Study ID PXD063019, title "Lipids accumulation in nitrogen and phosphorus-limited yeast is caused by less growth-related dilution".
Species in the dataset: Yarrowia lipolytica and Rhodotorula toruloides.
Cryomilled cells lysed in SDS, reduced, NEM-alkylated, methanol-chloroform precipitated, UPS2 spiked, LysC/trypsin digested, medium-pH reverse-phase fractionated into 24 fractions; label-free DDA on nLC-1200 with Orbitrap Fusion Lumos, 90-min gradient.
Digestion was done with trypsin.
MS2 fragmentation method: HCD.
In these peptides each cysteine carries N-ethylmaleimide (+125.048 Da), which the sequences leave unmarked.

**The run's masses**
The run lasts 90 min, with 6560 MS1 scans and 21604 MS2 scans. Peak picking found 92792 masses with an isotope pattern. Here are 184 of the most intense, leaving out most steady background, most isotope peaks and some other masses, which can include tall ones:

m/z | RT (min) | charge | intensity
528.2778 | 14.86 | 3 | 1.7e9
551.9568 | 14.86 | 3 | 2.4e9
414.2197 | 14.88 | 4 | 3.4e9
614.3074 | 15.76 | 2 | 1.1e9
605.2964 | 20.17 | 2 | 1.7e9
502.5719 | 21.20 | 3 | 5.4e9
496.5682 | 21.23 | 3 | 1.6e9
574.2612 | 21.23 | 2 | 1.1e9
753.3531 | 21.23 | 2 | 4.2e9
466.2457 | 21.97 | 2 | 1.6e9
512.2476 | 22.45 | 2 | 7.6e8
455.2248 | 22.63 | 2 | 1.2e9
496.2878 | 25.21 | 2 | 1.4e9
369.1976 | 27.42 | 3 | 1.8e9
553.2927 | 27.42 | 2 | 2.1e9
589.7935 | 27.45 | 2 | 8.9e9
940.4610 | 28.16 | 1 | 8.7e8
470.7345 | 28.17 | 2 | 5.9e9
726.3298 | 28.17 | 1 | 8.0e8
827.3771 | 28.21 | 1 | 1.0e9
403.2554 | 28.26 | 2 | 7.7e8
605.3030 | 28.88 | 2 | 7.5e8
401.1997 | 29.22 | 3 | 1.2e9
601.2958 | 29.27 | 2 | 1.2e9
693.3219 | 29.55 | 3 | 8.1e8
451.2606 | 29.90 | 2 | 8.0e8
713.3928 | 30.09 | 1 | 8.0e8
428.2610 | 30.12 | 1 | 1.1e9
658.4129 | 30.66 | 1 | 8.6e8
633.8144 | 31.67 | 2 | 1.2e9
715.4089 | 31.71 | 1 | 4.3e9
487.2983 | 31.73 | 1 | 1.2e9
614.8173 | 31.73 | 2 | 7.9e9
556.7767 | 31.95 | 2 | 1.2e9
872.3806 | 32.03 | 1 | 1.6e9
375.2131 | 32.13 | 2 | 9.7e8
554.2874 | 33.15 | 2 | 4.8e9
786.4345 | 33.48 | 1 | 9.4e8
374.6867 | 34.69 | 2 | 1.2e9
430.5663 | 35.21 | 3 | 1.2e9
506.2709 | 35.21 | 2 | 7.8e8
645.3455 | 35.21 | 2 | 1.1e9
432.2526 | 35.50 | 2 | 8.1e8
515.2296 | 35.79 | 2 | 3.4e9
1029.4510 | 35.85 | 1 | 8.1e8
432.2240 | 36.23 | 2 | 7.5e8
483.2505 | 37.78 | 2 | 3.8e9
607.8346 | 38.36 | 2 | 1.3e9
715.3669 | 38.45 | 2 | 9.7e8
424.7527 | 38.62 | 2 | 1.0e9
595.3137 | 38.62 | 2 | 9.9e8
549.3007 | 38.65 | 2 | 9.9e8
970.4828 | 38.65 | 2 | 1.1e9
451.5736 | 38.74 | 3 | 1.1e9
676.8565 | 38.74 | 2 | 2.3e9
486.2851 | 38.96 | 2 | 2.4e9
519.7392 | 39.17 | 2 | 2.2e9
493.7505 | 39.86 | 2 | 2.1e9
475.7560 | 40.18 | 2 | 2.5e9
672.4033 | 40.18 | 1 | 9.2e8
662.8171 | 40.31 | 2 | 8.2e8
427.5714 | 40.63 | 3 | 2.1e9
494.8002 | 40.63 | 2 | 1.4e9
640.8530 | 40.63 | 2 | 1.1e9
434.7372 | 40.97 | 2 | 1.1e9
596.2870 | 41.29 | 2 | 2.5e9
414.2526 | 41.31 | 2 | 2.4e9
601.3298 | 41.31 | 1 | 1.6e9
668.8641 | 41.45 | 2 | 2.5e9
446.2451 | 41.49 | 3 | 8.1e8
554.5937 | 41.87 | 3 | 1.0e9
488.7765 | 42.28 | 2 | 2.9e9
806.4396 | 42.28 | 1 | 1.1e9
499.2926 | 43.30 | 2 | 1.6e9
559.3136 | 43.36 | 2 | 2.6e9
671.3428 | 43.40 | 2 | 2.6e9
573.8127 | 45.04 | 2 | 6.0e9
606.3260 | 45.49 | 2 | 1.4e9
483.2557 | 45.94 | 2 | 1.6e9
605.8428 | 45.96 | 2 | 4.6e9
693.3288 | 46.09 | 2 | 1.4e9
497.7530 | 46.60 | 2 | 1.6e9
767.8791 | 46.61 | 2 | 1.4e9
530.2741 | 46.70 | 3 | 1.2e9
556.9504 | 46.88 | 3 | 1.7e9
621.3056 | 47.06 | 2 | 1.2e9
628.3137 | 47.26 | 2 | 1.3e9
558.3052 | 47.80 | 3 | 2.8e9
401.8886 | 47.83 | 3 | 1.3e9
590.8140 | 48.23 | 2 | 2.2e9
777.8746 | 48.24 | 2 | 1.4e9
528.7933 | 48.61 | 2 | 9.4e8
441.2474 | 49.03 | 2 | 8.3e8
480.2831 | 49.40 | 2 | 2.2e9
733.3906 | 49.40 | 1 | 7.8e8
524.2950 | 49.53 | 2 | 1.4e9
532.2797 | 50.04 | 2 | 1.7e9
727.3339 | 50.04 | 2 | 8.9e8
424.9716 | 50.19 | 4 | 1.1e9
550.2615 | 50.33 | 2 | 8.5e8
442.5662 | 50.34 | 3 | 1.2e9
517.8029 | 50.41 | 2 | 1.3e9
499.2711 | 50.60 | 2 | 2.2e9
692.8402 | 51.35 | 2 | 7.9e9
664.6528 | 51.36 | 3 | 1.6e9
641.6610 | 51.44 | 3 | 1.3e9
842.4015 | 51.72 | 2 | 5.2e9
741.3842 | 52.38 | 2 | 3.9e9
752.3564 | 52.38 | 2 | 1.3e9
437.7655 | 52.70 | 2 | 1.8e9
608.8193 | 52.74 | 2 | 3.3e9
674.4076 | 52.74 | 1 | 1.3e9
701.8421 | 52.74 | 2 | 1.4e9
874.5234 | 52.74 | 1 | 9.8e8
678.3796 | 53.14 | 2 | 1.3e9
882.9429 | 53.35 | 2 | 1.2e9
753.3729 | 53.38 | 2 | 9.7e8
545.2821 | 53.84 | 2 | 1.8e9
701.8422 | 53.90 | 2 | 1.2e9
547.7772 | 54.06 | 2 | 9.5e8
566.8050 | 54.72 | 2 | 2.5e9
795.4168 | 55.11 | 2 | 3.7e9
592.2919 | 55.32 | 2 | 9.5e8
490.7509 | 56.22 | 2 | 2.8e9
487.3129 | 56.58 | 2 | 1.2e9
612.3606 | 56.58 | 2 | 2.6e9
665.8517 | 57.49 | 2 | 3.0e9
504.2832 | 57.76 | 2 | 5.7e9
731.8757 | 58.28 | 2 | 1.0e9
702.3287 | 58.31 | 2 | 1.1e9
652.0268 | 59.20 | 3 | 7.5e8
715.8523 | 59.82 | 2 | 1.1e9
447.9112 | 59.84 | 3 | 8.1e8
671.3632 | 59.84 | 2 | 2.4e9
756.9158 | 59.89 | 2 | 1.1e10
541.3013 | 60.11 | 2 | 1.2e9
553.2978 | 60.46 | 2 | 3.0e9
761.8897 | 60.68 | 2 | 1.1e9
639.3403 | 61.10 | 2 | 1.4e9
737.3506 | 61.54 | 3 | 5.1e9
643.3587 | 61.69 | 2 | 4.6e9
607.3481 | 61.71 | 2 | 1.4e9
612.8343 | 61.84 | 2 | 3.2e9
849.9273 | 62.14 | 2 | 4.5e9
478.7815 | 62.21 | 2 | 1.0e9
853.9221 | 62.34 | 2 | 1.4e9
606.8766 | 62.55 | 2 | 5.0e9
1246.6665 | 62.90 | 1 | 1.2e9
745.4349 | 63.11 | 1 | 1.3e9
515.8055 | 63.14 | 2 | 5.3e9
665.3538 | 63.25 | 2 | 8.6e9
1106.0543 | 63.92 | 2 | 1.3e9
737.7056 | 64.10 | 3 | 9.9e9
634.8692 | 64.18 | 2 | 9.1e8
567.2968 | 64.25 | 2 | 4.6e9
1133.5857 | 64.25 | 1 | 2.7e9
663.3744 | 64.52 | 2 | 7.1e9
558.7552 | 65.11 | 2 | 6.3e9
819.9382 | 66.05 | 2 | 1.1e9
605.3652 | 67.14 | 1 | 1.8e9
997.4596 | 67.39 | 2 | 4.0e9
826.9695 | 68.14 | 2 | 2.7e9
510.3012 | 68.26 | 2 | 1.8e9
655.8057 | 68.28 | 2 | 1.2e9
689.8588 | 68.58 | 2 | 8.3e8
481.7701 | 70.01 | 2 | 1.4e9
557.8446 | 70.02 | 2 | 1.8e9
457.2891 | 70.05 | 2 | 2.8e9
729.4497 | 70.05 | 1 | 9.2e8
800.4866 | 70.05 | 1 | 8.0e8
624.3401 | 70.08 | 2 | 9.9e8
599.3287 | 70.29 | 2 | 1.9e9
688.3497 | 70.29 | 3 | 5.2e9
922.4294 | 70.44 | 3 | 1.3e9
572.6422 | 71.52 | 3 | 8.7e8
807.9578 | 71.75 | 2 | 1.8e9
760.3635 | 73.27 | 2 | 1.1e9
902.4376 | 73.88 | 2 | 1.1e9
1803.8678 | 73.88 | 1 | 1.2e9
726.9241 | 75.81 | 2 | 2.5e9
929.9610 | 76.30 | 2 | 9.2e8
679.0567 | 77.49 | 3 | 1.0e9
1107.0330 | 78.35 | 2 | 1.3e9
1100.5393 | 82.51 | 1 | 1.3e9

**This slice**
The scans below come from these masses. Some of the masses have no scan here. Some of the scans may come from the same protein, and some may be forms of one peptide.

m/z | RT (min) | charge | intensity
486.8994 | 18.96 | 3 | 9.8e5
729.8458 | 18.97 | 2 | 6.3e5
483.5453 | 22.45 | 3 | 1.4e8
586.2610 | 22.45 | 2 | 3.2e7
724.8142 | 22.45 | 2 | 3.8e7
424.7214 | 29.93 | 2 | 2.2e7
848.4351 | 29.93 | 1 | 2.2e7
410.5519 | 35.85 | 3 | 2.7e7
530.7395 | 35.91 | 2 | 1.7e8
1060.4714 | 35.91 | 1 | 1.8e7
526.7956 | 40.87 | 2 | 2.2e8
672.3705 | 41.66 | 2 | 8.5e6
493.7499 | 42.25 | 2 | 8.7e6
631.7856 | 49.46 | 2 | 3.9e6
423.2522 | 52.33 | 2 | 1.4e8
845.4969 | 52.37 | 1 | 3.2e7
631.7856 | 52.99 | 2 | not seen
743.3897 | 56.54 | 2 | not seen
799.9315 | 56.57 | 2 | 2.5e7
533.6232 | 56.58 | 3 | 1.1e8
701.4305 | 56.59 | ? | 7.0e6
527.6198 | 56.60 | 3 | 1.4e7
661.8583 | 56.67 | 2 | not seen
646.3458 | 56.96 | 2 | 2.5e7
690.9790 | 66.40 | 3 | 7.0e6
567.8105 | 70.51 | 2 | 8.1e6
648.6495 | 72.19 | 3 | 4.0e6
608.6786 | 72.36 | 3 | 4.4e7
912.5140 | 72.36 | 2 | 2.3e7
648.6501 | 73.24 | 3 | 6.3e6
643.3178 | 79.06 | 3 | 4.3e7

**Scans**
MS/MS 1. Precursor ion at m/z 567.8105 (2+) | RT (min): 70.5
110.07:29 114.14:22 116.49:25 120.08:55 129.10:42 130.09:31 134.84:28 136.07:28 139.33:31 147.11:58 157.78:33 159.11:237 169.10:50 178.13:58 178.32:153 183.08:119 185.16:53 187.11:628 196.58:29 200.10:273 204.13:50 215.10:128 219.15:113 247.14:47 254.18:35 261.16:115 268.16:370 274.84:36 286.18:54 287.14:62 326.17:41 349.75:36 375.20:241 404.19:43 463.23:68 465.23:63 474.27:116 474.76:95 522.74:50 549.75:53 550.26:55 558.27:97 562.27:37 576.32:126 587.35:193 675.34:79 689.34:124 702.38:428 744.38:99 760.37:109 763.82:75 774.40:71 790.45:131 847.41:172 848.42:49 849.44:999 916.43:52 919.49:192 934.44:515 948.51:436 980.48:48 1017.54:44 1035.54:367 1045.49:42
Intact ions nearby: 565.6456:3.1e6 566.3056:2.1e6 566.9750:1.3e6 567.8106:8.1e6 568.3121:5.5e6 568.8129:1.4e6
Peptide call: VSVFDLVNNK - almost certain, 99%
Source protein: Putative WD repeat protein (FGENESH: predicted gene_16.119, A0A0K3CRA4)
Annotated peaks: 120.08 Imm-F, 129.10 y1-H2O, 130.09 y1-NH3, 147.11 y1, 159.11 a2, 169.10 b2-H2O, 187.11 b2, 219.15 internal-VF-CO, 247.14 internal-VF, 261.16 y2, 268.16 b3-H2O, 286.18 b3, 375.20 y3, 474.27 y4, 474.76 y8++, 587.35 y5, 702.38 y6, 849.44 y7, 948.51 y8, 1017.54 y9-H2O, 1035.54 y9

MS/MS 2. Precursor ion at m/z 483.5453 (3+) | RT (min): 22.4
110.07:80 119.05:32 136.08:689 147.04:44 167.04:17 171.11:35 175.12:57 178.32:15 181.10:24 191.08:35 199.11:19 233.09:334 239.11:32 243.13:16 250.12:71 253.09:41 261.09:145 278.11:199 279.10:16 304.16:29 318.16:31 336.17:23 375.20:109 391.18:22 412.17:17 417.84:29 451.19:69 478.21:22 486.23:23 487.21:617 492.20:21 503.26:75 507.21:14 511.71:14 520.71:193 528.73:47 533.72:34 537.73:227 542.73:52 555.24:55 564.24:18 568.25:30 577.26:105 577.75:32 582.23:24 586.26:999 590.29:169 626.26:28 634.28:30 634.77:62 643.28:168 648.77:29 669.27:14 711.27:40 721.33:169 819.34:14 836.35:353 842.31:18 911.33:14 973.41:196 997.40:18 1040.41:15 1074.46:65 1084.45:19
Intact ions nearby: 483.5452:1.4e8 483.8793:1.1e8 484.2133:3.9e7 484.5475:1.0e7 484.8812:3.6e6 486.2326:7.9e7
Peptide call: YNPTHDMSQAER - almost certain, 99%
Source protein: Complex 1 LYR protein (FGENESH: predicted gene_3.467, A0A0K3CC77)
Annotated peaks: 110.07 Imm-H, 136.08 Imm-Y, 171.11 internal-PT-CO, 175.12 y1, 181.10 internal-PT-H2O, 199.11 internal-PT, 239.11 internal-TH, 243.13 y4-H2O++, 250.12 a2, 253.09 internal-HD, 261.09 b2-NH3, 278.11 b2, 304.16 y2, 318.16 internal-PTH-H2O, 336.17 internal-PTH, 375.20 y3, 391.18 y10+++, 451.19 internal-PTHD, 478.21 y8-H2O++, 486.23 y4-NH3, 487.21 y8++, 503.26 y4, 528.73 y9-H2O++, 537.73 y9++, 577.26 y10-H2O++, 577.75 y10-NH3++, 582.23 internal-PTHDM, 586.26 y10++, 590.29 y5, 634.28 y11-H2O++, 634.77 y11-NH3++, 643.28 y11++, 669.27 internal-PTHDMS, 711.27 b6-NH3, 721.33 y6, 819.34 y7-NH3, 836.35 y7, 842.31 b7-NH3, 973.41 y8, 1074.46 y9

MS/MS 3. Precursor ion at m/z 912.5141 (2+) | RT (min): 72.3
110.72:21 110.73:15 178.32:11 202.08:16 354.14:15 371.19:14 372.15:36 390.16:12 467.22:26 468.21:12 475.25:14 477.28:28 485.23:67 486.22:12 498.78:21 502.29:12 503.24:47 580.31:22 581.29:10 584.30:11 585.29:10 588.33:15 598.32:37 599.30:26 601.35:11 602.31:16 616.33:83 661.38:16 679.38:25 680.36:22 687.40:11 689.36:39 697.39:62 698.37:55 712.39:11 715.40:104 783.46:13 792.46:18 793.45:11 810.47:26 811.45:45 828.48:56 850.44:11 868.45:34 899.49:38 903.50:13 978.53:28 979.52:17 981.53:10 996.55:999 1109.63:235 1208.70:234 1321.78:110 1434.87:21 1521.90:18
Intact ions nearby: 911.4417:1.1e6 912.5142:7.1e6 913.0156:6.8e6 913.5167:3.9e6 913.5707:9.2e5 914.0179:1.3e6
Peptide call: NSTSLIVLPPLPDSSRK - almost certain, 99%
Source protein: BY PROTMAP: gi|472583546|gb|EMS21179.1| DNA/RNA helicase, DEAD/DEAH box type [Rhodosporidium toruloides NP11] gi|647396907|emb|CDR39593.1| RHTO0S04e06854g1_1 [Rhodosporidium toruloides] (FGENESH: predicted gene_1.276, A0A0K3C7H4)
Annotated peaks: 202.08 b2, 372.15 b4-H2O, 390.16 b4, 475.25 a5, 477.28 y4, 485.23 b5-H2O, 486.22 b5-NH3, 498.78 y9++, 503.24 b5, 588.33 a6, 598.32 b6-H2O, 599.30 b6-NH3, 616.33 b6, 687.40 a7, 689.36 y6, 697.39 b7-H2O, 698.37 b7-NH3, 715.40 b7, 810.47 b8-H2O, 811.45 b8-NH3, 828.48 b8, 899.49 y8, 978.53 y9-H2O, 979.52 y9-NH3, 996.55 y9, 1109.63 y10, 1208.70 y11, 1321.78 y12, 1434.87 y13, 1521.90 y14

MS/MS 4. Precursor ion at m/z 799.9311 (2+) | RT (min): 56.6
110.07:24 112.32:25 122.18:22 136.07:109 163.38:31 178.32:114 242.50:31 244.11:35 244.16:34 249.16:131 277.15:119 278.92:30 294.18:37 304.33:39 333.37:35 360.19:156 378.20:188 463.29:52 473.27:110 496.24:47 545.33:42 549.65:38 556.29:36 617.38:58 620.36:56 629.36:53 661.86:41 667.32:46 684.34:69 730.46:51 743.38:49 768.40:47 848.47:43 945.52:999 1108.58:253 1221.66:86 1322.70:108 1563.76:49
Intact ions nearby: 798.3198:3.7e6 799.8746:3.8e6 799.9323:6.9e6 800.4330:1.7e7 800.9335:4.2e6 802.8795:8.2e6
Peptide call: LYTLYPVEGYRPK - almost certain, 99%
Source protein: Putative WD repeat protein (FGENESH: predicted gene_16.119, A0A0K3CRA4)
Annotated peaks: 136.07 Imm-Y, 244.16 y2, 249.16 a2, 277.15 b2, 360.19 b3-H2O, 378.20 b3, 473.27 y8++, 620.36 y5, 661.86 y11++, 743.38 y12++, 848.47 y7, 945.52 y8, 1108.58 y9, 1221.66 y10, 1322.70 y11

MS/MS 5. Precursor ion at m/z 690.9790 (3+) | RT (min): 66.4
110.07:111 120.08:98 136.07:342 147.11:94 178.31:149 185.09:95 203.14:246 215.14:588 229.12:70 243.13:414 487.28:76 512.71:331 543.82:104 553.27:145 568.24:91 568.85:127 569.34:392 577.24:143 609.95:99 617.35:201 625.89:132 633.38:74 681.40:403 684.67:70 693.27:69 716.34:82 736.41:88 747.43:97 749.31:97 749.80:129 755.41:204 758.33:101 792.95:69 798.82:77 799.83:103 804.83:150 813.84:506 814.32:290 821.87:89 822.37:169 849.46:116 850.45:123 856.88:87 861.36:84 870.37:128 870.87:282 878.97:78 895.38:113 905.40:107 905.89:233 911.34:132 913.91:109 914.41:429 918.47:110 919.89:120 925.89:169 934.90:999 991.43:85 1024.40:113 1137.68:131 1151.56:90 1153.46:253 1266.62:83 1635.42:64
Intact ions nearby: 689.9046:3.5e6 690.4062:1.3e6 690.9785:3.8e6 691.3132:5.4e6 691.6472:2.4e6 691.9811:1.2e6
Peptide call: no peptide assigned

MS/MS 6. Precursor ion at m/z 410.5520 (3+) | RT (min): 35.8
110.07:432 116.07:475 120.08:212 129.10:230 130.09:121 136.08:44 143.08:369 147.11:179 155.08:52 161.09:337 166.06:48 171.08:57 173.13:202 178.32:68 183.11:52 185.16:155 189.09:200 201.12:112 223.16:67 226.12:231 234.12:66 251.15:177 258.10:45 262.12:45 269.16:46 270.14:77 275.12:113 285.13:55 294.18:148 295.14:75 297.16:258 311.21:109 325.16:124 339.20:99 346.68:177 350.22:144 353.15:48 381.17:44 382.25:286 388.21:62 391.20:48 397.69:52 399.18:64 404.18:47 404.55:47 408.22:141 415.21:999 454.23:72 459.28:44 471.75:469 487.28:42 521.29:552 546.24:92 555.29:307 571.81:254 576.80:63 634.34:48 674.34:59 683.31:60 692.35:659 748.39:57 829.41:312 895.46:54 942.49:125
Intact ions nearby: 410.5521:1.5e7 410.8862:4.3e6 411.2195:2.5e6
Peptide call: STVLHHFNFK - almost certain, 99%
Source protein: Putative WD repeat protein (FGENESH: predicted gene_16.119, A0A0K3CRA4)
Annotated peaks: 110.07 Imm-H, 120.08 Imm-F, 129.10 y1-H2O, 130.09 y1-NH3, 147.11 y1, 161.09 a2, 171.08 b2-H2O, 173.13 internal-TV-CO, 183.11 internal-TV-H2O, 189.09 b2, 201.12 internal-TV, 223.16 internal-LH-CO, 234.12 internal-FN-CO, 251.15 internal-LH, 262.12 internal-FN, 270.14 b3-H2O, 275.12 internal-HH, 285.13 internal-HF, 294.18 y2, 346.68 y5++, 350.22 internal-VLH, 388.21 internal-LHH, 391.20 y3-NH3, 399.18 internal-HFN, 404.55 precursor-H2O+++, 408.22 y3, 415.21 y6++, 471.75 y7++, 487.28 internal-VLHH, 521.29 y8++, 546.24 internal-HFNF, 555.29 y4, 571.81 y9++, 692.35 y5, 829.41 y6, 942.49 y7

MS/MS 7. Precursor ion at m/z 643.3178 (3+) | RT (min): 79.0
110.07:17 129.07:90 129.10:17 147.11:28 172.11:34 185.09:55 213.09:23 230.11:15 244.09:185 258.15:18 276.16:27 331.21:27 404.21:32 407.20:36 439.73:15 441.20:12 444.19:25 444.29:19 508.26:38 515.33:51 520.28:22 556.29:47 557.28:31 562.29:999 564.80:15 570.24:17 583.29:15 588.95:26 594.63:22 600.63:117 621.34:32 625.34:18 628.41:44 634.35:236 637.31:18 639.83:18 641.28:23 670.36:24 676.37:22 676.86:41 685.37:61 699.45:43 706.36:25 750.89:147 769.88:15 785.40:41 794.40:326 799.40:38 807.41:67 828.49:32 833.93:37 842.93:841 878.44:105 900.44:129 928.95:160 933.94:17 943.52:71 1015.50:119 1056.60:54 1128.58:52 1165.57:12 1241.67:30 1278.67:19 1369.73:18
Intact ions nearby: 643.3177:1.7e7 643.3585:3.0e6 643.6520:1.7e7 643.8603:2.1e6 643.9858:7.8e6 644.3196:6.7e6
Peptide call: AGDPSMQLLHATWLMEK - almost certain, 99%
Source protein: BY PROTMAP: gi|472583546|gb|EMS21179.1| DNA/RNA helicase, DEAD/DEAH box type [Rhodosporidium toruloides NP11] gi|647396907|emb|CDR39593.1| RHTO0S04e06854g1_1 [Rhodosporidium toruloides] (FGENESH: predicted gene_1.276, A0A0K3C7H4)
Annotated peaks: 110.07 Imm-H, 129.07 b2, 129.10 y1-H2O, 147.11 y1, 185.09 internal-PS, 213.09 internal-DP, 244.09 b3, 258.15 y2-H2O, 276.16 y2, 407.20 y3, 444.19 internal-PSMQ, 508.26 y8++, 520.28 y4, 556.29 y9-NH3++, 557.28 internal-PSMQL, 562.29 y14+++, 564.80 y9++, 600.63 y15+++, 621.34 y10++, 637.31 precursor-H2O+++, 670.36 internal-PSMQLL, 676.37 y11-H2O++, 676.86 y11-NH3++, 685.37 y11++, 706.36 y5, 750.89 y12++, 785.40 y13-H2O++, 794.40 y13++, 807.41 y6, 833.93 y14-H2O++, 842.93 y14++, 878.44 y7, 900.44 y15++, 928.95 y16++, 1015.50 y8, 1128.58 y9, 1241.67 y10, 1369.73 y11
Further peaks fit a co-eluting peptide: QTIDEAIALGVR/2 at m/z 643.36, with 230.11 b2, 331.21 y3, 444.29 y4, 515.33 y5, 628.41 y6, 699.45 y7, 828.49 y8, 943.52 y9, 1056.60 y10

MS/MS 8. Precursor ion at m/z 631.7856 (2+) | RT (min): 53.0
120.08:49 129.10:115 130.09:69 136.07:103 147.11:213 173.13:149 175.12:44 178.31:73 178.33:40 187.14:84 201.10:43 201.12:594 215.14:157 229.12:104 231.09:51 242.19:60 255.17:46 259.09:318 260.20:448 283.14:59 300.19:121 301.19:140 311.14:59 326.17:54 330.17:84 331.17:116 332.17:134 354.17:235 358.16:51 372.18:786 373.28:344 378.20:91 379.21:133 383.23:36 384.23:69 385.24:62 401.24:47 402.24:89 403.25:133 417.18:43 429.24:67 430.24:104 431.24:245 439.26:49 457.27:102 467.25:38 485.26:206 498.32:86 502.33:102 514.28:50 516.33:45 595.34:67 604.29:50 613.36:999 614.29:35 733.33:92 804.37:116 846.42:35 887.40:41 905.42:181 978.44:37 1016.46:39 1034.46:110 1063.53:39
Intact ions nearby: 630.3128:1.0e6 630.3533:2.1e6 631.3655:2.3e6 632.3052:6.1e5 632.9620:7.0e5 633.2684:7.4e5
Peptide call: DLETAEDQWR - almost certain, 99%
Source protein: BY PROTMAP: gi|472583546|gb|EMS21179.1| DNA/RNA helicase, DEAD/DEAH box type [Rhodosporidium toruloides NP11] gi|647396907|emb|CDR39593.1| RHTO0S04e06854g1_1 [Rhodosporidium toruloides] (FGENESH: predicted gene_1.276, A0A0K3C7H4)
Annotated peaks: 175.12 y1, 201.12 a2, 229.12 b2, 330.17 a3, 358.16 b3, 604.29 y4, 733.33 y5, 804.37 y6, 887.40 y7-H2O, 905.42 y7, 1016.46 y8-H2O, 1034.46 y8

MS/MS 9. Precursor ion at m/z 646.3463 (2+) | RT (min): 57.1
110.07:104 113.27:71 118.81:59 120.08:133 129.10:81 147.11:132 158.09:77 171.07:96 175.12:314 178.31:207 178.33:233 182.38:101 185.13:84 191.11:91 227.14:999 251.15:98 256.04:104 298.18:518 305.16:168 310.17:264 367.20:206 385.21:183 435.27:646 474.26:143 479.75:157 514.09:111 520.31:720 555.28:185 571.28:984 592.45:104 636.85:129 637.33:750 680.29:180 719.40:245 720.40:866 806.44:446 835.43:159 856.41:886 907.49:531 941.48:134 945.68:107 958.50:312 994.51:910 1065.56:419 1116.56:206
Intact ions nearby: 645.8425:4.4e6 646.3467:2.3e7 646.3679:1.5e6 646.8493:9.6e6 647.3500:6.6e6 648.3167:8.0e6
Peptide call: (+42.01)-ALASTSAQPLYK - almost certain, 98%
Source protein: Putative WD repeat protein (FGENESH: predicted gene_16.119, A0A0K3CRA4)
Annotated peaks: 129.10 y1-H2O, 147.11 y1, 185.13 internal-LA, 227.14 b2, 298.18 b3, 310.17 y2, 367.20 b4-H2O, 385.21 b4, 520.31 y4, 555.28 b6-H2O, 637.33 precursor-H2O++, 719.40 y6, 806.44 y7, 907.49 y8, 994.51 y9, 1065.56 y10

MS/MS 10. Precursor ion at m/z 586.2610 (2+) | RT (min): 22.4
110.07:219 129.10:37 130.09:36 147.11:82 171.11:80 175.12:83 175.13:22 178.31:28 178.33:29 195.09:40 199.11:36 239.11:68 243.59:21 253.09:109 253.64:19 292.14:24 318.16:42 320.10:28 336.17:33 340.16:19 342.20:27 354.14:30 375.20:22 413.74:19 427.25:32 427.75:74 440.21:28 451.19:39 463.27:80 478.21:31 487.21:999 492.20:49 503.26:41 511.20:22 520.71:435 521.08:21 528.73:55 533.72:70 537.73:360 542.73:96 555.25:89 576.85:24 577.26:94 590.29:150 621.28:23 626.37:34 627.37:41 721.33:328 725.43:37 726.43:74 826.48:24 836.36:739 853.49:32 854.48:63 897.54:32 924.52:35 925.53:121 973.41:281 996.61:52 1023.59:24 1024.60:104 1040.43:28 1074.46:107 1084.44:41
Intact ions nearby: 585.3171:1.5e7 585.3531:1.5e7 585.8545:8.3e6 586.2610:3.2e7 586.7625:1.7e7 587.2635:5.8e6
Compared with scan 2, the neutral mass is about 277.11 Da lighter. The two peak together, so the shorter may have broken off the longer in the ion source. Shared peaks include that scan's y4, y5, y6, y7, y8, y8++, y9 and y9++.
Peptide call: PTHDMSQAER - almost certain, 99%
Source protein: Complex 1 LYR protein (FGENESH: predicted gene_3.467, A0A0K3CC77)
Annotated peaks: 110.07 Imm-H, 171.11 a2, 175.12 y1, 199.11 b2, 239.11 internal-TH, 253.09 internal-HD, 318.16 b3-H2O, 336.17 b3, 354.14 internal-THD, 375.20 y3, 451.19 b4, 478.21 y8-H2O++, 487.21 y8++, 503.26 y4, 528.73 y9-H2O++, 537.73 y9++, 577.26 precursor-H2O++, 590.29 y5, 721.33 y6, 836.36 y7, 973.41 y8, 1074.46 y9

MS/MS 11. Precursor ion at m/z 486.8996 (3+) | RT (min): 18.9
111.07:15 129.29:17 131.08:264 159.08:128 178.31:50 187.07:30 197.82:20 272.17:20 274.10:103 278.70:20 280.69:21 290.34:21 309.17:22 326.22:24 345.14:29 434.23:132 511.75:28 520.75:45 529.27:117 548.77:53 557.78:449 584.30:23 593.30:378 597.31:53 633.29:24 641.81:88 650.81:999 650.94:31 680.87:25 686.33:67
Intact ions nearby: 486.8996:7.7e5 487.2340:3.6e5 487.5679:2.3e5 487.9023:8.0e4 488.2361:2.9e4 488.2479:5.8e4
Peptide call: SADAGW(+3.99)GGRPGGNPR - highly likely, 90%
Source protein: BY PROTMAP: gi|472580369|gb|EMS18176.1| single-stranded DNA binding protein [Rhodosporidium toruloides NP11] gi|647402897|emb|CDR49083.1| RHTO0S23e00276g1_1 [Rhodosporidium toruloides] (FGENESH: predicted gene_5.184, A0A0K3CD13)
Annotated peaks: 131.08 a2, 159.08 b2, 187.07 internal-AD, 272.17 y2, 274.10 b3, 345.14 b4, 434.23 y9++, 520.75 y10-NH3++, 529.27 y10++, 557.78 y11++, 593.30 y12++, 597.31 y6, 641.81 y13-H2O++, 650.81 y13++, 686.33 y14++

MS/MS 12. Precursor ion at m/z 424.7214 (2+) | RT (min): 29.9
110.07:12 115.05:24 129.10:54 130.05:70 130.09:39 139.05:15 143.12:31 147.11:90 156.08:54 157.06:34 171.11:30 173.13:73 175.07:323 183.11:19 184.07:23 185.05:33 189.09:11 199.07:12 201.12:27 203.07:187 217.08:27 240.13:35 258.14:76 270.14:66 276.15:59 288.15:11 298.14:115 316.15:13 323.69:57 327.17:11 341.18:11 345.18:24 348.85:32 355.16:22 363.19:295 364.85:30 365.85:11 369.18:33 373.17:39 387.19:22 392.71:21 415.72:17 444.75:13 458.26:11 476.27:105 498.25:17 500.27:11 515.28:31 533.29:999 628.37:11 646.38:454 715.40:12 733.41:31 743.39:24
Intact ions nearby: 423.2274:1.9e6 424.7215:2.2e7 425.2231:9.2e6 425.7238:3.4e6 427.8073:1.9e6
Peptide call: DSLGISEK - almost certain, 99%
Source protein: BY PROTMAP: gi|472583546|gb|EMS21179.1| DNA/RNA helicase, DEAD/DEAH box type [Rhodosporidium toruloides NP11] gi|647396907|emb|CDR39593.1| RHTO0S04e06854g1_1 [Rhodosporidium toruloides] (FGENESH: predicted gene_1.276, A0A0K3C7H4)
Annotated peaks: 129.10 y1-H2O, 130.09 y1-NH3, 143.12 internal-LG-CO, 147.11 y1, 171.11 internal-LG, 173.13 internal-SL-CO, 175.07 a2, 183.11 internal-SL-H2O, 185.05 b2-H2O, 189.09 internal-SE-CO, 199.07 internal-SE-H2O, 201.12 internal-SL, 203.07 b2, 217.08 internal-SE, 258.14 y2-H2O, 276.15 y2, 288.15 a3, 298.14 b3-H2O, 316.15 b3, 323.69 y6++, 345.18 y3-H2O, 355.16 b4-H2O, 363.19 y3, 373.17 b4, 387.19 internal-GISE, 415.72 precursor-H2O++, 458.26 y4-H2O, 476.27 y4, 515.28 y5-H2O, 533.29 y5, 628.37 y6-H2O, 646.38 y6, 715.40 y7-H2O, 733.41 y7

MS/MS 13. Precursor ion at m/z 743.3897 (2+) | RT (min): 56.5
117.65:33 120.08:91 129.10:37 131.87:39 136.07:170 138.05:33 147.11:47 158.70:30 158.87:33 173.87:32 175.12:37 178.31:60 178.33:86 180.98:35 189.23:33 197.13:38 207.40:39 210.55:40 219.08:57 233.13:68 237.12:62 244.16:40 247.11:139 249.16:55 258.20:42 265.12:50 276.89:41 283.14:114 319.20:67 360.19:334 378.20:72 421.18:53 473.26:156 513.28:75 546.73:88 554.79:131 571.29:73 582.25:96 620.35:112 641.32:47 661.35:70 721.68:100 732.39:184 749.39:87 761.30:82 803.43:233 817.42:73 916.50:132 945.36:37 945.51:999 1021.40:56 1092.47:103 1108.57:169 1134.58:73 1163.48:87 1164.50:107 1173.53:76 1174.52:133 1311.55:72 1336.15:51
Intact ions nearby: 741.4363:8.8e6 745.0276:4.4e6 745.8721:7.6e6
Against scan 4, the neutral mass is about 113.08 Da lighter. The peaks in common include that scan's y2, y5, y8, y8++ and y9. Shifted by that mass: scan 4's b3 to 265.12 (b2 here).
Peptide call: YTLYPVEGYRPK - almost certain, 99%
Source protein: Putative WD repeat protein (FGENESH: predicted gene_16.119, A0A0K3CRA4)
Annotated peaks: 129.10 y1-H2O, 136.07 Imm-Y, 147.11 y1, 197.13 internal-PV, 237.12 a2, 244.16 y2, 247.11 b2-H2O, 265.12 b2, 360.19 b3-H2O, 378.20 b3, 473.26 y8++, 554.79 y9++, 620.35 y5, 749.39 y6, 945.51 y8, 1108.57 y9

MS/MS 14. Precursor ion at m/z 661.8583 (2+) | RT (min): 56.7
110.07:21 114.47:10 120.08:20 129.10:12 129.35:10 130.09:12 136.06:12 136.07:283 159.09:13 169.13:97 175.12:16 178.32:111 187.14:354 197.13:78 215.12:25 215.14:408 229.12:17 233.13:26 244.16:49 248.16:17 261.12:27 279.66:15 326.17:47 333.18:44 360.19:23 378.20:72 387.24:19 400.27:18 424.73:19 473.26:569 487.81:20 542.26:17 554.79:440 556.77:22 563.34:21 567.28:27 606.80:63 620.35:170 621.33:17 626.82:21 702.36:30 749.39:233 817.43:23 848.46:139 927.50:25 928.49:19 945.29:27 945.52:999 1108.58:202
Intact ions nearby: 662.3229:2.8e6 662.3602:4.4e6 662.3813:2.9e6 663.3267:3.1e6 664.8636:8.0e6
Against scan 13, this peptide measures about 163.06 Da lighter. Recurring here: scan 13's y2, y5, y6, y8, y8++, y9 and y9++. Moved by the same mass: scan 13's b3 to 215.14 (b2 here).
Peptide call: TLYPVEGYRPK - almost certain, 99%
Source protein: Putative WD repeat protein (FGENESH: predicted gene_16.119, A0A0K3CRA4)
Annotated peaks: 129.10 y1-H2O, 130.09 y1-NH3, 136.07 Imm-Y, 187.14 a2, 197.13 b2-H2O, 215.14 b2, 229.12 internal-VE, 233.13 internal-YP-CO, 244.16 y2, 261.12 internal-YP, 326.17 internal-PVE, 360.19 b3-H2O, 378.20 b3, 400.27 y3, 424.73 y7++, 473.26 y8++, 554.79 y9++, 620.35 y5, 702.36 internal-PVEGYR, 749.39 y6, 848.46 y7, 927.50 y8-H2O, 928.49 y8-NH3, 945.52 y8, 1108.58 y9

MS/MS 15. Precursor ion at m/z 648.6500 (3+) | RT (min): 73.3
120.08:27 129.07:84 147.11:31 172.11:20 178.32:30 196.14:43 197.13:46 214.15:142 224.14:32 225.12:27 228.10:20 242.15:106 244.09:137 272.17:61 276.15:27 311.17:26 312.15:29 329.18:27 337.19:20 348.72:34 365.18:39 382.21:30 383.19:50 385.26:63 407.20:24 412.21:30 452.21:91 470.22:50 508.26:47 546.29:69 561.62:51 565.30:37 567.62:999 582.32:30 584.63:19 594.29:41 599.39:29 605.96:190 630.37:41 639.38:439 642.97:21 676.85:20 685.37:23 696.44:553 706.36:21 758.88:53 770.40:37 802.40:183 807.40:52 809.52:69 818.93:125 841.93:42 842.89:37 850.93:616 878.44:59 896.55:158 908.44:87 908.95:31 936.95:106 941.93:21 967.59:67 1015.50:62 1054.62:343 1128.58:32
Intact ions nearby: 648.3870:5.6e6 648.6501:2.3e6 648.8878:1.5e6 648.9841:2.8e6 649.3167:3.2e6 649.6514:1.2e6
Compared with scan 7, the neutral mass is about 16.00 Da heavier. Shared peaks include that scan's y3, y5, y6, y7, y8, y8++, y9 and y11++. Shifted by that mass, divided by the ion's charge: that scan's y12++ to 758.88, y13++ to 802.40, y14++ to 850.93, y14+++ to 567.62, y15++ to 908.44.
Peptide call: AGDPSM(+15.99)QLLHATWLMEK - almost certain, 99%
Source protein: BY PROTMAP: gi|472583546|gb|EMS21179.1| DNA/RNA helicase, DEAD/DEAH box type [Rhodosporidium toruloides NP11] gi|647396907|emb|CDR39593.1| RHTO0S04e06854g1_1 [Rhodosporidium toruloides] (FGENESH: predicted gene_1.276, A0A0K3C7H4)
Annotated peaks: 129.07 b2, 147.11 y1, 244.09 b3, 276.15 y2, 407.20 y3, 508.26 y8++, 567.62 y14+++, 605.96 y15+++, 642.97 precursor-NH3+++, 676.85 y11-NH3++, 685.37 y11++, 706.36 y5, 758.88 y12++, 770.40 y13-CH4SO++, 802.40 y13++, 807.40 y6, 818.93 y14-CH4SO++, 841.93 y14-H2O++, 850.93 y14++, 878.44 y7, 908.44 y15++, 936.95 y16++, 1015.50 y8, 1128.58 y9
Further peaks fit a co-eluting peptide: QLSASLPTILPR/2 at m/z 648.39, with 242.15 b2, 272.17 y2, 329.18 b3, 385.26 y3, 599.39 y5, 696.44 y6, 809.52 y7, 896.55 y8, 967.59 y9, 1054.62 y10

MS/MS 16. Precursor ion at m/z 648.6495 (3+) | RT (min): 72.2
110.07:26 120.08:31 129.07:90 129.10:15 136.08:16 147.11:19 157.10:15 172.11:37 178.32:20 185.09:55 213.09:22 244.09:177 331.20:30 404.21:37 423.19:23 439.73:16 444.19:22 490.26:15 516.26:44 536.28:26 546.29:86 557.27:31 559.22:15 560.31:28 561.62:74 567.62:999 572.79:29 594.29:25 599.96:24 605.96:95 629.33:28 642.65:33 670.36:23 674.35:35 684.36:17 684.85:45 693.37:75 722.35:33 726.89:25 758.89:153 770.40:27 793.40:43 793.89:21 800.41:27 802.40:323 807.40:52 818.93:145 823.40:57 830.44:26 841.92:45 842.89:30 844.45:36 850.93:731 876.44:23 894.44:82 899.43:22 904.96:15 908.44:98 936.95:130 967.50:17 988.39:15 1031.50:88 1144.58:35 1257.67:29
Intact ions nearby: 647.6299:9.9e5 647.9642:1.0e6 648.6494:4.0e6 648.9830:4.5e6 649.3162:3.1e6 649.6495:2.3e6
Same precursor as scan 15. A modification may sit on another residue here, which would move the fragments between the two sites. Shared peaks include scan 15's y1, y12++, y13++, y14++, y14+++, y15++, y15+++ and y16++.
Peptide call: AGDPSMQLLHATWLM(+15.99)EK - almost certain, 99%
Source protein: BY PROTMAP: gi|472583546|gb|EMS21179.1| DNA/RNA helicase, DEAD/DEAH box type [Rhodosporidium toruloides NP11] gi|647396907|emb|CDR39593.1| RHTO0S04e06854g1_1 [Rhodosporidium toruloides] (FGENESH: predicted gene_1.276, A0A0K3C7H4)
Annotated peaks: 110.07 Imm-H, 129.07 b2, 129.10 y1-H2O, 147.11 y1, 157.10 internal-PS-CO, 185.09 internal-PS, 213.09 internal-DP, 244.09 b3, 423.19 y3, 444.19 internal-PSMQ, 516.26 y8++, 536.28 y4, 557.27 internal-PSMQL, 559.22 b6, 567.62 y14+++, 572.79 y9++, 605.96 y15+++, 629.33 y10++, 642.65 precursor-H2O+++, 670.36 internal-PSMQLL, 684.36 y11-H2O++, 684.85 y11-NH3++, 693.37 y11++, 722.35 y5, 726.89 y12-CH4SO++, 758.89 y12++, 770.40 y13-CH4SO++, 793.40 y13-H2O++, 793.89 y13-NH3++, 802.40 y13++, 818.93 y14-CH4SO++, 823.40 y6, 830.44 y7-CH4SO, 841.92 y14-H2O++, 850.93 y14++, 876.44 y7-H2O, 894.44 y7, 899.43 b16++, 904.96 y16-CH4SO++, 908.44 y15++, 936.95 y16++, 967.50 y8-CH4SO, 1031.50 y8, 1144.58 y9, 1257.67 y10

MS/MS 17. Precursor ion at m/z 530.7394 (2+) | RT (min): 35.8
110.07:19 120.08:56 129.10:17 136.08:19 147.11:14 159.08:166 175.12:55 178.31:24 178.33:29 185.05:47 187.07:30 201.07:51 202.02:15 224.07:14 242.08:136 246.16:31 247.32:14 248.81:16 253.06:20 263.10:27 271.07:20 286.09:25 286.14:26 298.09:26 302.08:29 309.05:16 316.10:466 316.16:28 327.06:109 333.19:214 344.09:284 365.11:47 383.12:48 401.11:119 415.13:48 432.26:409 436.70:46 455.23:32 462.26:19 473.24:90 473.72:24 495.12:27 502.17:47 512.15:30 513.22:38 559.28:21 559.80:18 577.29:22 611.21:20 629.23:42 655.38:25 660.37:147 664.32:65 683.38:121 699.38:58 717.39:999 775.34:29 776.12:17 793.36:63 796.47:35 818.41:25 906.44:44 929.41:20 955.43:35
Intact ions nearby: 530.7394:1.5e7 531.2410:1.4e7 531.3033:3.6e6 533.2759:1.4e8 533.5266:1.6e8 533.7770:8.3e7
Peptide call: DCGEVVSAR - almost certain, 99%
Source protein: BY PROTMAP: gi|472580369|gb|EMS18176.1| single-stranded DNA binding protein [Rhodosporidium toruloides NP11] gi|647402897|emb|CDR49083.1| RHTO0S23e00276g1_1 [Rhodosporidium toruloides] (FGENESH: predicted gene_5.184, A0A0K3CD13)
Annotated peaks: 159.08 internal-SA, 175.12 y1, 187.07 internal-GE, 246.16 y2, 286.09 internal-CG, 286.14 internal-GEV, 316.10 a2, 316.16 y3-NH3, 333.19 y3, 344.09 b2, 401.11 b3, 415.13 internal-CGE, 432.26 y4, 512.15 b4-H2O, 611.21 b5-H2O, 629.23 b5, 660.37 y6, 699.38 y7-H2O, 717.39 y7

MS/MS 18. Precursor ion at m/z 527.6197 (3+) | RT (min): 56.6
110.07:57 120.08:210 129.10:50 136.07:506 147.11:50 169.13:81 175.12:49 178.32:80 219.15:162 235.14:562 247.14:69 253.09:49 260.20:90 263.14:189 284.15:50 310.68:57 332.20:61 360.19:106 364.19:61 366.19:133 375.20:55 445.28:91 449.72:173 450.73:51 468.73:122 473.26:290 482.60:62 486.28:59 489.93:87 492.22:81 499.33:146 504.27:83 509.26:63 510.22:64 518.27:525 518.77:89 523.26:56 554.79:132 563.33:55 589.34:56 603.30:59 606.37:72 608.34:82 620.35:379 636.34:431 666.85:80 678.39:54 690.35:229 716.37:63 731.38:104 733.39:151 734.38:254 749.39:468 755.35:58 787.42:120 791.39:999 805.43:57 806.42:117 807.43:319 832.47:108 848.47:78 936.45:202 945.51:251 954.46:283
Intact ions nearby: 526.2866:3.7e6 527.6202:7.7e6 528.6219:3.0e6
Against scan 4, the neutral mass is about 18.01 Da lighter. The peaks in common include scan 4's y5, y7, y8 and y8++. Moved by the same mass, divided by the ion's charge: scan 4's b3 to 360.19, y12++ to 734.38.
Peptide call: LYT(-18.01)LYPVEGYRPK - highly likely, 85%
Source protein: Putative WD repeat protein (FGENESH: predicted gene_16.119, A0A0K3CRA4)
Annotated peaks: 129.10 y1-H2O, 136.07 Imm-Y, 147.11 y1, 310.68 y5++, 332.20 a3, 360.19 b3, 366.19 y6-H2O++, 375.20 y6++, 473.26 y8++, 489.93 y12+++, 523.26 internal-YT(-18.01)LY, 554.79 y9++, 563.33 y4, 608.34 a5, 620.35 y5, 636.34 b5, 731.38 y6-H2O, 733.39 b6, 734.38 y12++, 749.39 y6, 832.47 b7, 848.47 y7, 945.51 y8

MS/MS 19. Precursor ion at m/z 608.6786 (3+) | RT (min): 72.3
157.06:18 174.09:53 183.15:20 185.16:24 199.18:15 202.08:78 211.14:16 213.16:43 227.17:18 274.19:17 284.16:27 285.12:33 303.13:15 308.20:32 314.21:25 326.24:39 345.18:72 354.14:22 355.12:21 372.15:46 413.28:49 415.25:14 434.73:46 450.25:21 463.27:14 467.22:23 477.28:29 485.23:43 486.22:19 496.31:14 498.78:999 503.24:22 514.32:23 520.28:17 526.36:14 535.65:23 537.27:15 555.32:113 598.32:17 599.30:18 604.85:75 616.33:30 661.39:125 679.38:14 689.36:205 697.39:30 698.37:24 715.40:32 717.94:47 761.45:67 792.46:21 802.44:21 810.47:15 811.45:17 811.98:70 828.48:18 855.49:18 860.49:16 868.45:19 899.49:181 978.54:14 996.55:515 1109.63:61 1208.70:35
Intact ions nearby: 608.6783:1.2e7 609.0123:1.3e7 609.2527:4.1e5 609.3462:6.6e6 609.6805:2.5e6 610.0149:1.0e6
Same neutral mass as scan 3, in a different charge state and at about the same time. Recurring here: scan 3's b8, y4, y6, y8, y9, y9++, y10 and y11.
Peptide call: NSTSLIVLPPLPDSSRK - almost certain, 99%
Source protein: BY PROTMAP: gi|472583546|gb|EMS21179.1| DNA/RNA helicase, DEAD/DEAH box type [Rhodosporidium toruloides NP11] gi|647396907|emb|CDR39593.1| RHTO0S04e06854g1_1 [Rhodosporidium toruloides] (FGENESH: predicted gene_1.276, A0A0K3C7H4)
Annotated peaks: 174.09 a2, 183.15 internal-LP-CO, 185.16 internal-IV-CO, 199.18 internal-LI-CO, 202.08 b2, 211.14 internal-LP, 213.16 internal-IV, 227.17 internal-LI, 285.12 b3-H2O, 303.13 b3, 308.20 internal-LPP, 314.21 internal-SLI, 326.24 internal-LIV, 345.18 y6++, 372.15 b4-H2O, 413.28 internal-SLIV, 415.25 internal-TSLI, 450.25 y8++, 477.28 y4, 485.23 b5-H2O, 486.22 b5-NH3, 498.78 y9++, 503.24 b5, 520.28 internal-PPLPD, 555.32 y10++, 598.32 b6-H2O, 599.30 b6-NH3, 604.85 y11++, 616.33 b6, 661.39 y12++, 689.36 y6, 697.39 b7-H2O, 698.37 b7-NH3, 715.40 b7, 717.94 y13++, 761.45 y14++, 802.44 y7, 810.47 b8-H2O, 811.45 b8-NH3, 811.98 y15++, 828.48 b8, 855.49 y16++, 899.49 y8, 978.54 y9-H2O, 996.55 y9, 1109.63 y10, 1208.70 y11

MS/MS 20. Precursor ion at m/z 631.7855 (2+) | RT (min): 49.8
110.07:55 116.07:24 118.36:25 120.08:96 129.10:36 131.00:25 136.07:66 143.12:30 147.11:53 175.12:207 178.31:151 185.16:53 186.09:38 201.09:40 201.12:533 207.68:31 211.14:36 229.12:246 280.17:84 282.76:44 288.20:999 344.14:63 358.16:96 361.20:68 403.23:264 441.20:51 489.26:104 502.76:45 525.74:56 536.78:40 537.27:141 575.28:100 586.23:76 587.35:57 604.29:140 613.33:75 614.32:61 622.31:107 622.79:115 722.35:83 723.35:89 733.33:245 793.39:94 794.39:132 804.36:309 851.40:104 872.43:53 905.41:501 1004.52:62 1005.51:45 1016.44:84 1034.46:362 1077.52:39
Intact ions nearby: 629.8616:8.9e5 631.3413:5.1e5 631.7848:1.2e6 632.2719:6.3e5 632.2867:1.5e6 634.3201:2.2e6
Same precursor as scan 8, but 3 min earlier. Shared peaks include scan 8's b2, b3, y1, y4, y5, y6, y7 and y8.
Peptide call: DLETAEDQWR - almost certain, 99%
Source protein: BY PROTMAP: gi|472583546|gb|EMS21179.1| DNA/RNA helicase, DEAD/DEAH box type [Rhodosporidium toruloides NP11] gi|647396907|emb|CDR39593.1| RHTO0S04e06854g1_1 [Rhodosporidium toruloides] (FGENESH: predicted gene_1.276, A0A0K3C7H4)
Annotated peaks: 175.12 y1, 201.09 internal-AE, 201.12 a2, 229.12 b2, 358.16 b3, 361.20 y2, 441.20 b4-H2O, 489.26 y3, 604.29 y4, 622.79 precursor-H2O++, 733.33 y5, 804.36 y6, 905.41 y7, 1016.44 y8-H2O, 1034.46 y8

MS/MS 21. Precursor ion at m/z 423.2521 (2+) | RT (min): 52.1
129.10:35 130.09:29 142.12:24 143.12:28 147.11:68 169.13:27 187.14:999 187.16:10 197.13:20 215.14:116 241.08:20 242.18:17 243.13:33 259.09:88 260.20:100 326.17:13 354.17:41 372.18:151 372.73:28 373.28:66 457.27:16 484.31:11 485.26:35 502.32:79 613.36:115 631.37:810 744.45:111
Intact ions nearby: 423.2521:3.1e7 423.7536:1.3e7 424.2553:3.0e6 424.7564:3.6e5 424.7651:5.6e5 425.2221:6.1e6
Peptide call: TIEELLK - almost certain, 99%
Source protein: BY PROTMAP: gi|472583546|gb|EMS21179.1| DNA/RNA helicase, DEAD/DEAH box type [Rhodosporidium toruloides NP11] gi|647396907|emb|CDR39593.1| RHTO0S04e06854g1_1 [Rhodosporidium toruloides] (FGENESH: predicted gene_1.276, A0A0K3C7H4)
Annotated peaks: 129.10 y1-H2O, 130.09 y1-NH3, 147.11 y1, 187.14 a2, 197.13 b2-H2O, 215.14 b2, 241.08 internal-EE-H2O, 242.18 y2-H2O, 243.13 internal-IE, 259.09 internal-EE, 260.20 y2, 326.17 b3-H2O, 354.17 internal-IEE-H2O, 372.18 internal-IEE, 372.73 y6++, 373.28 y3, 484.31 y4-H2O, 485.26 internal-IEEL, 502.32 y4, 613.36 y5-H2O, 631.37 y5, 744.45 y6

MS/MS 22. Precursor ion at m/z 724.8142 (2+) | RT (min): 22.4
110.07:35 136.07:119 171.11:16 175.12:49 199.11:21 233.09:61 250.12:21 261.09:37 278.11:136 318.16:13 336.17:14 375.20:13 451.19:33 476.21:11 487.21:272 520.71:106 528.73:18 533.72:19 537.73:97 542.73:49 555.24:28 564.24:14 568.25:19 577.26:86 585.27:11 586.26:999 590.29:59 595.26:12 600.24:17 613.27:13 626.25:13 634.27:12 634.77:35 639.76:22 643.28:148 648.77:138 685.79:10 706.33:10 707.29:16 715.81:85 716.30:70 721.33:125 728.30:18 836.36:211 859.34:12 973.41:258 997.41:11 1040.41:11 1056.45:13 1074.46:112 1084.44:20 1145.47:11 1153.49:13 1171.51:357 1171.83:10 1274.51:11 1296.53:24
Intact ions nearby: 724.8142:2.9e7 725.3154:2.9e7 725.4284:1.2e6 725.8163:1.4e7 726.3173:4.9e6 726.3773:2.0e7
The same neutral mass as scan 2, at another charge and at about the same time. Recurring here: scan 2's y6, y7, y8, y8++, y9, y9++, y10++ and y11++.
Peptide call: YNPTHDMSQAER - almost certain, 99%
Source protein: Complex 1 LYR protein (FGENESH: predicted gene_3.467, A0A0K3CC77)
Annotated peaks: 110.07 Imm-H, 136.07 Imm-Y, 171.11 internal-PT-CO, 175.12 y1, 199.11 internal-PT, 250.12 a2, 261.09 b2-NH3, 278.11 b2, 318.16 internal-PTH-H2O, 336.17 internal-PTH, 375.20 y3, 451.19 internal-PTHD, 476.21 b4, 487.21 y8++, 528.73 y9-H2O++, 537.73 y9++, 577.26 y10-H2O++, 585.27 a5, 586.26 y10++, 590.29 y5, 595.26 b5-H2O, 613.27 b5, 634.27 y11-H2O++, 634.77 y11-NH3++, 643.28 y11++, 715.81 precursor-H2O++, 716.30 precursor-NH3++, 721.33 y6, 728.30 b6, 836.36 y7, 859.34 b7, 973.41 y8, 1056.45 y9-H2O, 1074.46 y9, 1145.47 b10, 1171.51 y10, 1274.51 b11

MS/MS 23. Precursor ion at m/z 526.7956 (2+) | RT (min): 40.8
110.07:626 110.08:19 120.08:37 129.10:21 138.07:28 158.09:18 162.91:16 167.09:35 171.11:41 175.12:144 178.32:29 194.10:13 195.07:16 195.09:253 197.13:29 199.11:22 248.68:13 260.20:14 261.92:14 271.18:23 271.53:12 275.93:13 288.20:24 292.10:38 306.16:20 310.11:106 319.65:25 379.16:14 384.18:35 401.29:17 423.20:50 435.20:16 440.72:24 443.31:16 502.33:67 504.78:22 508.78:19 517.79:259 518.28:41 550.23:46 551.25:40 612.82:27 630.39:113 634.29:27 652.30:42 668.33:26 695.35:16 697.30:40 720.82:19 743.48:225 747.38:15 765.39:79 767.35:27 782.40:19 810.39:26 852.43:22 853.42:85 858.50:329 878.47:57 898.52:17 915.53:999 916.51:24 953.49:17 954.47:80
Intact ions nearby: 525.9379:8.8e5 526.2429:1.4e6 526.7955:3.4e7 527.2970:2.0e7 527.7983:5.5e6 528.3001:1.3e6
Peptide call: HGDLQTLIR - almost certain, 99%
Source protein: BY PROTMAP: gi|472583546|gb|EMS21179.1| DNA/RNA helicase, DEAD/DEAH box type [Rhodosporidium toruloides NP11] gi|647396907|emb|CDR39593.1| RHTO0S04e06854g1_1 [Rhodosporidium toruloides] (FGENESH: predicted gene_1.276, A0A0K3C7H4)
Annotated peaks: 110.07 Imm-H, 158.09 y1-NH3, 167.09 a2, 175.12 y1, 195.09 b2, 271.18 y2-NH3, 288.20 y2, 292.10 b3-H2O, 310.11 b3, 401.29 y3, 423.20 b4, 502.33 y4, 517.79 precursor-H2O++, 518.28 precursor-NH3++, 551.25 b5, 630.39 y5, 634.29 b6-H2O, 652.30 b6, 743.48 y6, 747.38 b7-H2O, 765.39 b7, 858.50 y7, 878.47 b8, 915.53 y8

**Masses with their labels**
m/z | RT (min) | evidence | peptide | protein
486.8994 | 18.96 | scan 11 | SADAGW(+3.99)GGRPGGNPR | BY PROTMAP: gi|472580369|gb|EMS18176.1| single-stranded DNA binding protein [Rhodosporidium toruloides NP11] gi|647402897|emb|CDR49083.1| RHTO0S23e00276g1_1 [Rhodosporidium toruloides] (A0A0K3CD13)
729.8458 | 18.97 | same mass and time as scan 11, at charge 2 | SADAGW(+3.99)GGRPGGNPR | BY PROTMAP: gi|472580369|gb|EMS18176.1| single-stranded DNA binding protein [Rhodosporidium toruloides NP11] gi|647402897|emb|CDR49083.1| RHTO0S23e00276g1_1 [Rhodosporidium toruloides] (A0A0K3CD13)
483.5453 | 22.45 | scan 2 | YNPTHDMSQAER | Complex 1 LYR protein (A0A0K3CC77)
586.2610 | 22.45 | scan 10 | PTHDMSQAER | Complex 1 LYR protein (A0A0K3CC77)
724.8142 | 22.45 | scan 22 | YNPTHDMSQAER | Complex 1 LYR protein (A0A0K3CC77)
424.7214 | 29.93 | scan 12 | DSLGISEK | BY PROTMAP: gi|472583546|gb|EMS21179.1| DNA/RNA helicase, DEAD/DEAH box type [Rhodosporidium toruloides NP11] gi|647396907|emb|CDR39593.1| RHTO0S04e06854g1_1 [Rhodosporidium toruloides] (A0A0K3C7H4)
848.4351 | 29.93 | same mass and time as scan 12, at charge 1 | DSLGISEK | BY PROTMAP: gi|472583546|gb|EMS21179.1| DNA/RNA helicase, DEAD/DEAH box type [Rhodosporidium toruloides NP11] gi|647396907|emb|CDR39593.1| RHTO0S04e06854g1_1 [Rhodosporidium toruloides] (A0A0K3C7H4)
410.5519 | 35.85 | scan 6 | STVLHHFNFK | Putative WD repeat protein (A0A0K3CRA4)
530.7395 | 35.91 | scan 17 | DCGEVVSAR | BY PROTMAP: gi|472580369|gb|EMS18176.1| single-stranded DNA binding protein [Rhodosporidium toruloides NP11] gi|647402897|emb|CDR49083.1| RHTO0S23e00276g1_1 [Rhodosporidium toruloides] (A0A0K3CD13)
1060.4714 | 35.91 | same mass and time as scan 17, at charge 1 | DCGEVVSAR | BY PROTMAP: gi|472580369|gb|EMS18176.1| single-stranded DNA binding protein [Rhodosporidium toruloides NP11] gi|647402897|emb|CDR49083.1| RHTO0S23e00276g1_1 [Rhodosporidium toruloides] (A0A0K3CD13)
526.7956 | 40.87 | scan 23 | HGDLQTLIR | BY PROTMAP: gi|472583546|gb|EMS21179.1| DNA/RNA helicase, DEAD/DEAH box type [Rhodosporidium toruloides NP11] gi|647396907|emb|CDR39593.1| RHTO0S04e06854g1_1 [Rhodosporidium toruloides] (A0A0K3C7H4)
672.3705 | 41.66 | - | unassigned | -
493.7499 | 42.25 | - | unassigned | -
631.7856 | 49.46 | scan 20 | DLETAEDQWR | BY PROTMAP: gi|472583546|gb|EMS21179.1| DNA/RNA helicase, DEAD/DEAH box type [Rhodosporidium toruloides NP11] gi|647396907|emb|CDR39593.1| RHTO0S04e06854g1_1 [Rhodosporidium toruloides] (A0A0K3C7H4)
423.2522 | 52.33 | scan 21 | TIEELLK | BY PROTMAP: gi|472583546|gb|EMS21179.1| DNA/RNA helicase, DEAD/DEAH box type [Rhodosporidium toruloides NP11] gi|647396907|emb|CDR39593.1| RHTO0S04e06854g1_1 [Rhodosporidium toruloides] (A0A0K3C7H4)
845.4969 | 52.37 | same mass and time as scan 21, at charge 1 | TIEELLK | BY PROTMAP: gi|472583546|gb|EMS21179.1| DNA/RNA helicase, DEAD/DEAH box type [Rhodosporidium toruloides NP11] gi|647396907|emb|CDR39593.1| RHTO0S04e06854g1_1 [Rhodosporidium toruloides] (A0A0K3C7H4)
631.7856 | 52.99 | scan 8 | DLETAEDQWR | BY PROTMAP: gi|472583546|gb|EMS21179.1| DNA/RNA helicase, DEAD/DEAH box type [Rhodosporidium toruloides NP11] gi|647396907|emb|CDR39593.1| RHTO0S04e06854g1_1 [Rhodosporidium toruloides] (A0A0K3C7H4)
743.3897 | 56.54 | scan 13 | YTLYPVEGYRPK | Putative WD repeat protein (A0A0K3CRA4)
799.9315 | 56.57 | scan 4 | LYTLYPVEGYRPK | Putative WD repeat protein (A0A0K3CRA4)
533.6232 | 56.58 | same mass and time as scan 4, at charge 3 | LYTLYPVEGYRPK | Putative WD repeat protein (A0A0K3CRA4)
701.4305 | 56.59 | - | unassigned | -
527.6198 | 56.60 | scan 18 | LYT(-18.01)LYPVEGYRPK | Putative WD repeat protein (A0A0K3CRA4)
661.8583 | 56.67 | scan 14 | TLYPVEGYRPK | Putative WD repeat protein (A0A0K3CRA4)
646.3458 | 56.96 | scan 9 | (+42.01)-ALASTSAQPLYK | Putative WD repeat protein (A0A0K3CRA4)
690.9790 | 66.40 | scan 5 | unassigned | -
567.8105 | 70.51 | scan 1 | VSVFDLVNNK | Putative WD repeat protein (A0A0K3CRA4)
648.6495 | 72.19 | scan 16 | AGDPSMQLLHATWLM(+15.99)EK | BY PROTMAP: gi|472583546|gb|EMS21179.1| DNA/RNA helicase, DEAD/DEAH box type [Rhodosporidium toruloides NP11] gi|647396907|emb|CDR39593.1| RHTO0S04e06854g1_1 [Rhodosporidium toruloides] (A0A0K3C7H4)
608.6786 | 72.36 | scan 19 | NSTSLIVLPPLPDSSRK | BY PROTMAP: gi|472583546|gb|EMS21179.1| DNA/RNA helicase, DEAD/DEAH box type [Rhodosporidium toruloides NP11] gi|647396907|emb|CDR39593.1| RHTO0S04e06854g1_1 [Rhodosporidium toruloides] (A0A0K3C7H4)
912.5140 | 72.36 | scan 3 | NSTSLIVLPPLPDSSRK | BY PROTMAP: gi|472583546|gb|EMS21179.1| DNA/RNA helicase, DEAD/DEAH box type [Rhodosporidium toruloides NP11] gi|647396907|emb|CDR39593.1| RHTO0S04e06854g1_1 [Rhodosporidium toruloides] (A0A0K3C7H4)
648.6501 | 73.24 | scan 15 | AGDPSM(+15.99)QLLHATWLMEK | BY PROTMAP: gi|472583546|gb|EMS21179.1| DNA/RNA helicase, DEAD/DEAH box type [Rhodosporidium toruloides NP11] gi|647396907|emb|CDR39593.1| RHTO0S04e06854g1_1 [Rhodosporidium toruloides] (A0A0K3C7H4)
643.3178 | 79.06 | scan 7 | AGDPSMQLLHATWLMEK | BY PROTMAP: gi|472583546|gb|EMS21179.1| DNA/RNA helicase, DEAD/DEAH box type [Rhodosporidium toruloides NP11] gi|647396907|emb|CDR39593.1| RHTO0S04e06854g1_1 [Rhodosporidium toruloides] (A0A0K3C7H4)

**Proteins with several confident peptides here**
- Scans 1, 4, 6, 9, 13, 14 and 18: 6 peptides of Putative WD repeat protein (FGENESH: predicted gene_16.119, A0A0K3CRA4). These scans cover residues 2-13, 52-61, 102-111 and 186-198 of its 907 residues.
- Scans 2, 10 and 22: 2 peptides of Complex 1 LYR protein (FGENESH: predicted gene_3.467, A0A0K3CC77). These scans cover residues 78-89 of its 142 residues.
- Scans 3, 7, 8, 12, 15, 16, 19, 20, 21 and 23: 6 peptides of BY PROTMAP: gi|472583546|gb|EMS21179.1| DNA/RNA helicase, DEAD/DEAH box type [Rhodosporidium toruloides NP11] gi|647396907|emb|CDR39593.1| RHTO0S04e06854g1_1 [Rhodosporidium toruloides] (FGENESH: predicted gene_1.276, A0A0K3C7H4). These scans cover residues 70-93, 1174-1181, 1230-1239, 1583-1599 and 1723-1731 of its 1831 residues.
- Scans 11 and 17: 2 peptides of BY PROTMAP: gi|472580369|gb|EMS18176.1| single-stranded DNA binding protein [Rhodosporidium toruloides NP11] gi|647402897|emb|CDR49083.1| RHTO0S23e00276g1_1 [Rhodosporidium toruloides] (FGENESH: predicted gene_5.184, A0A0K3CD13). These scans cover residues 296-304 and 513-527 of its 544 residues.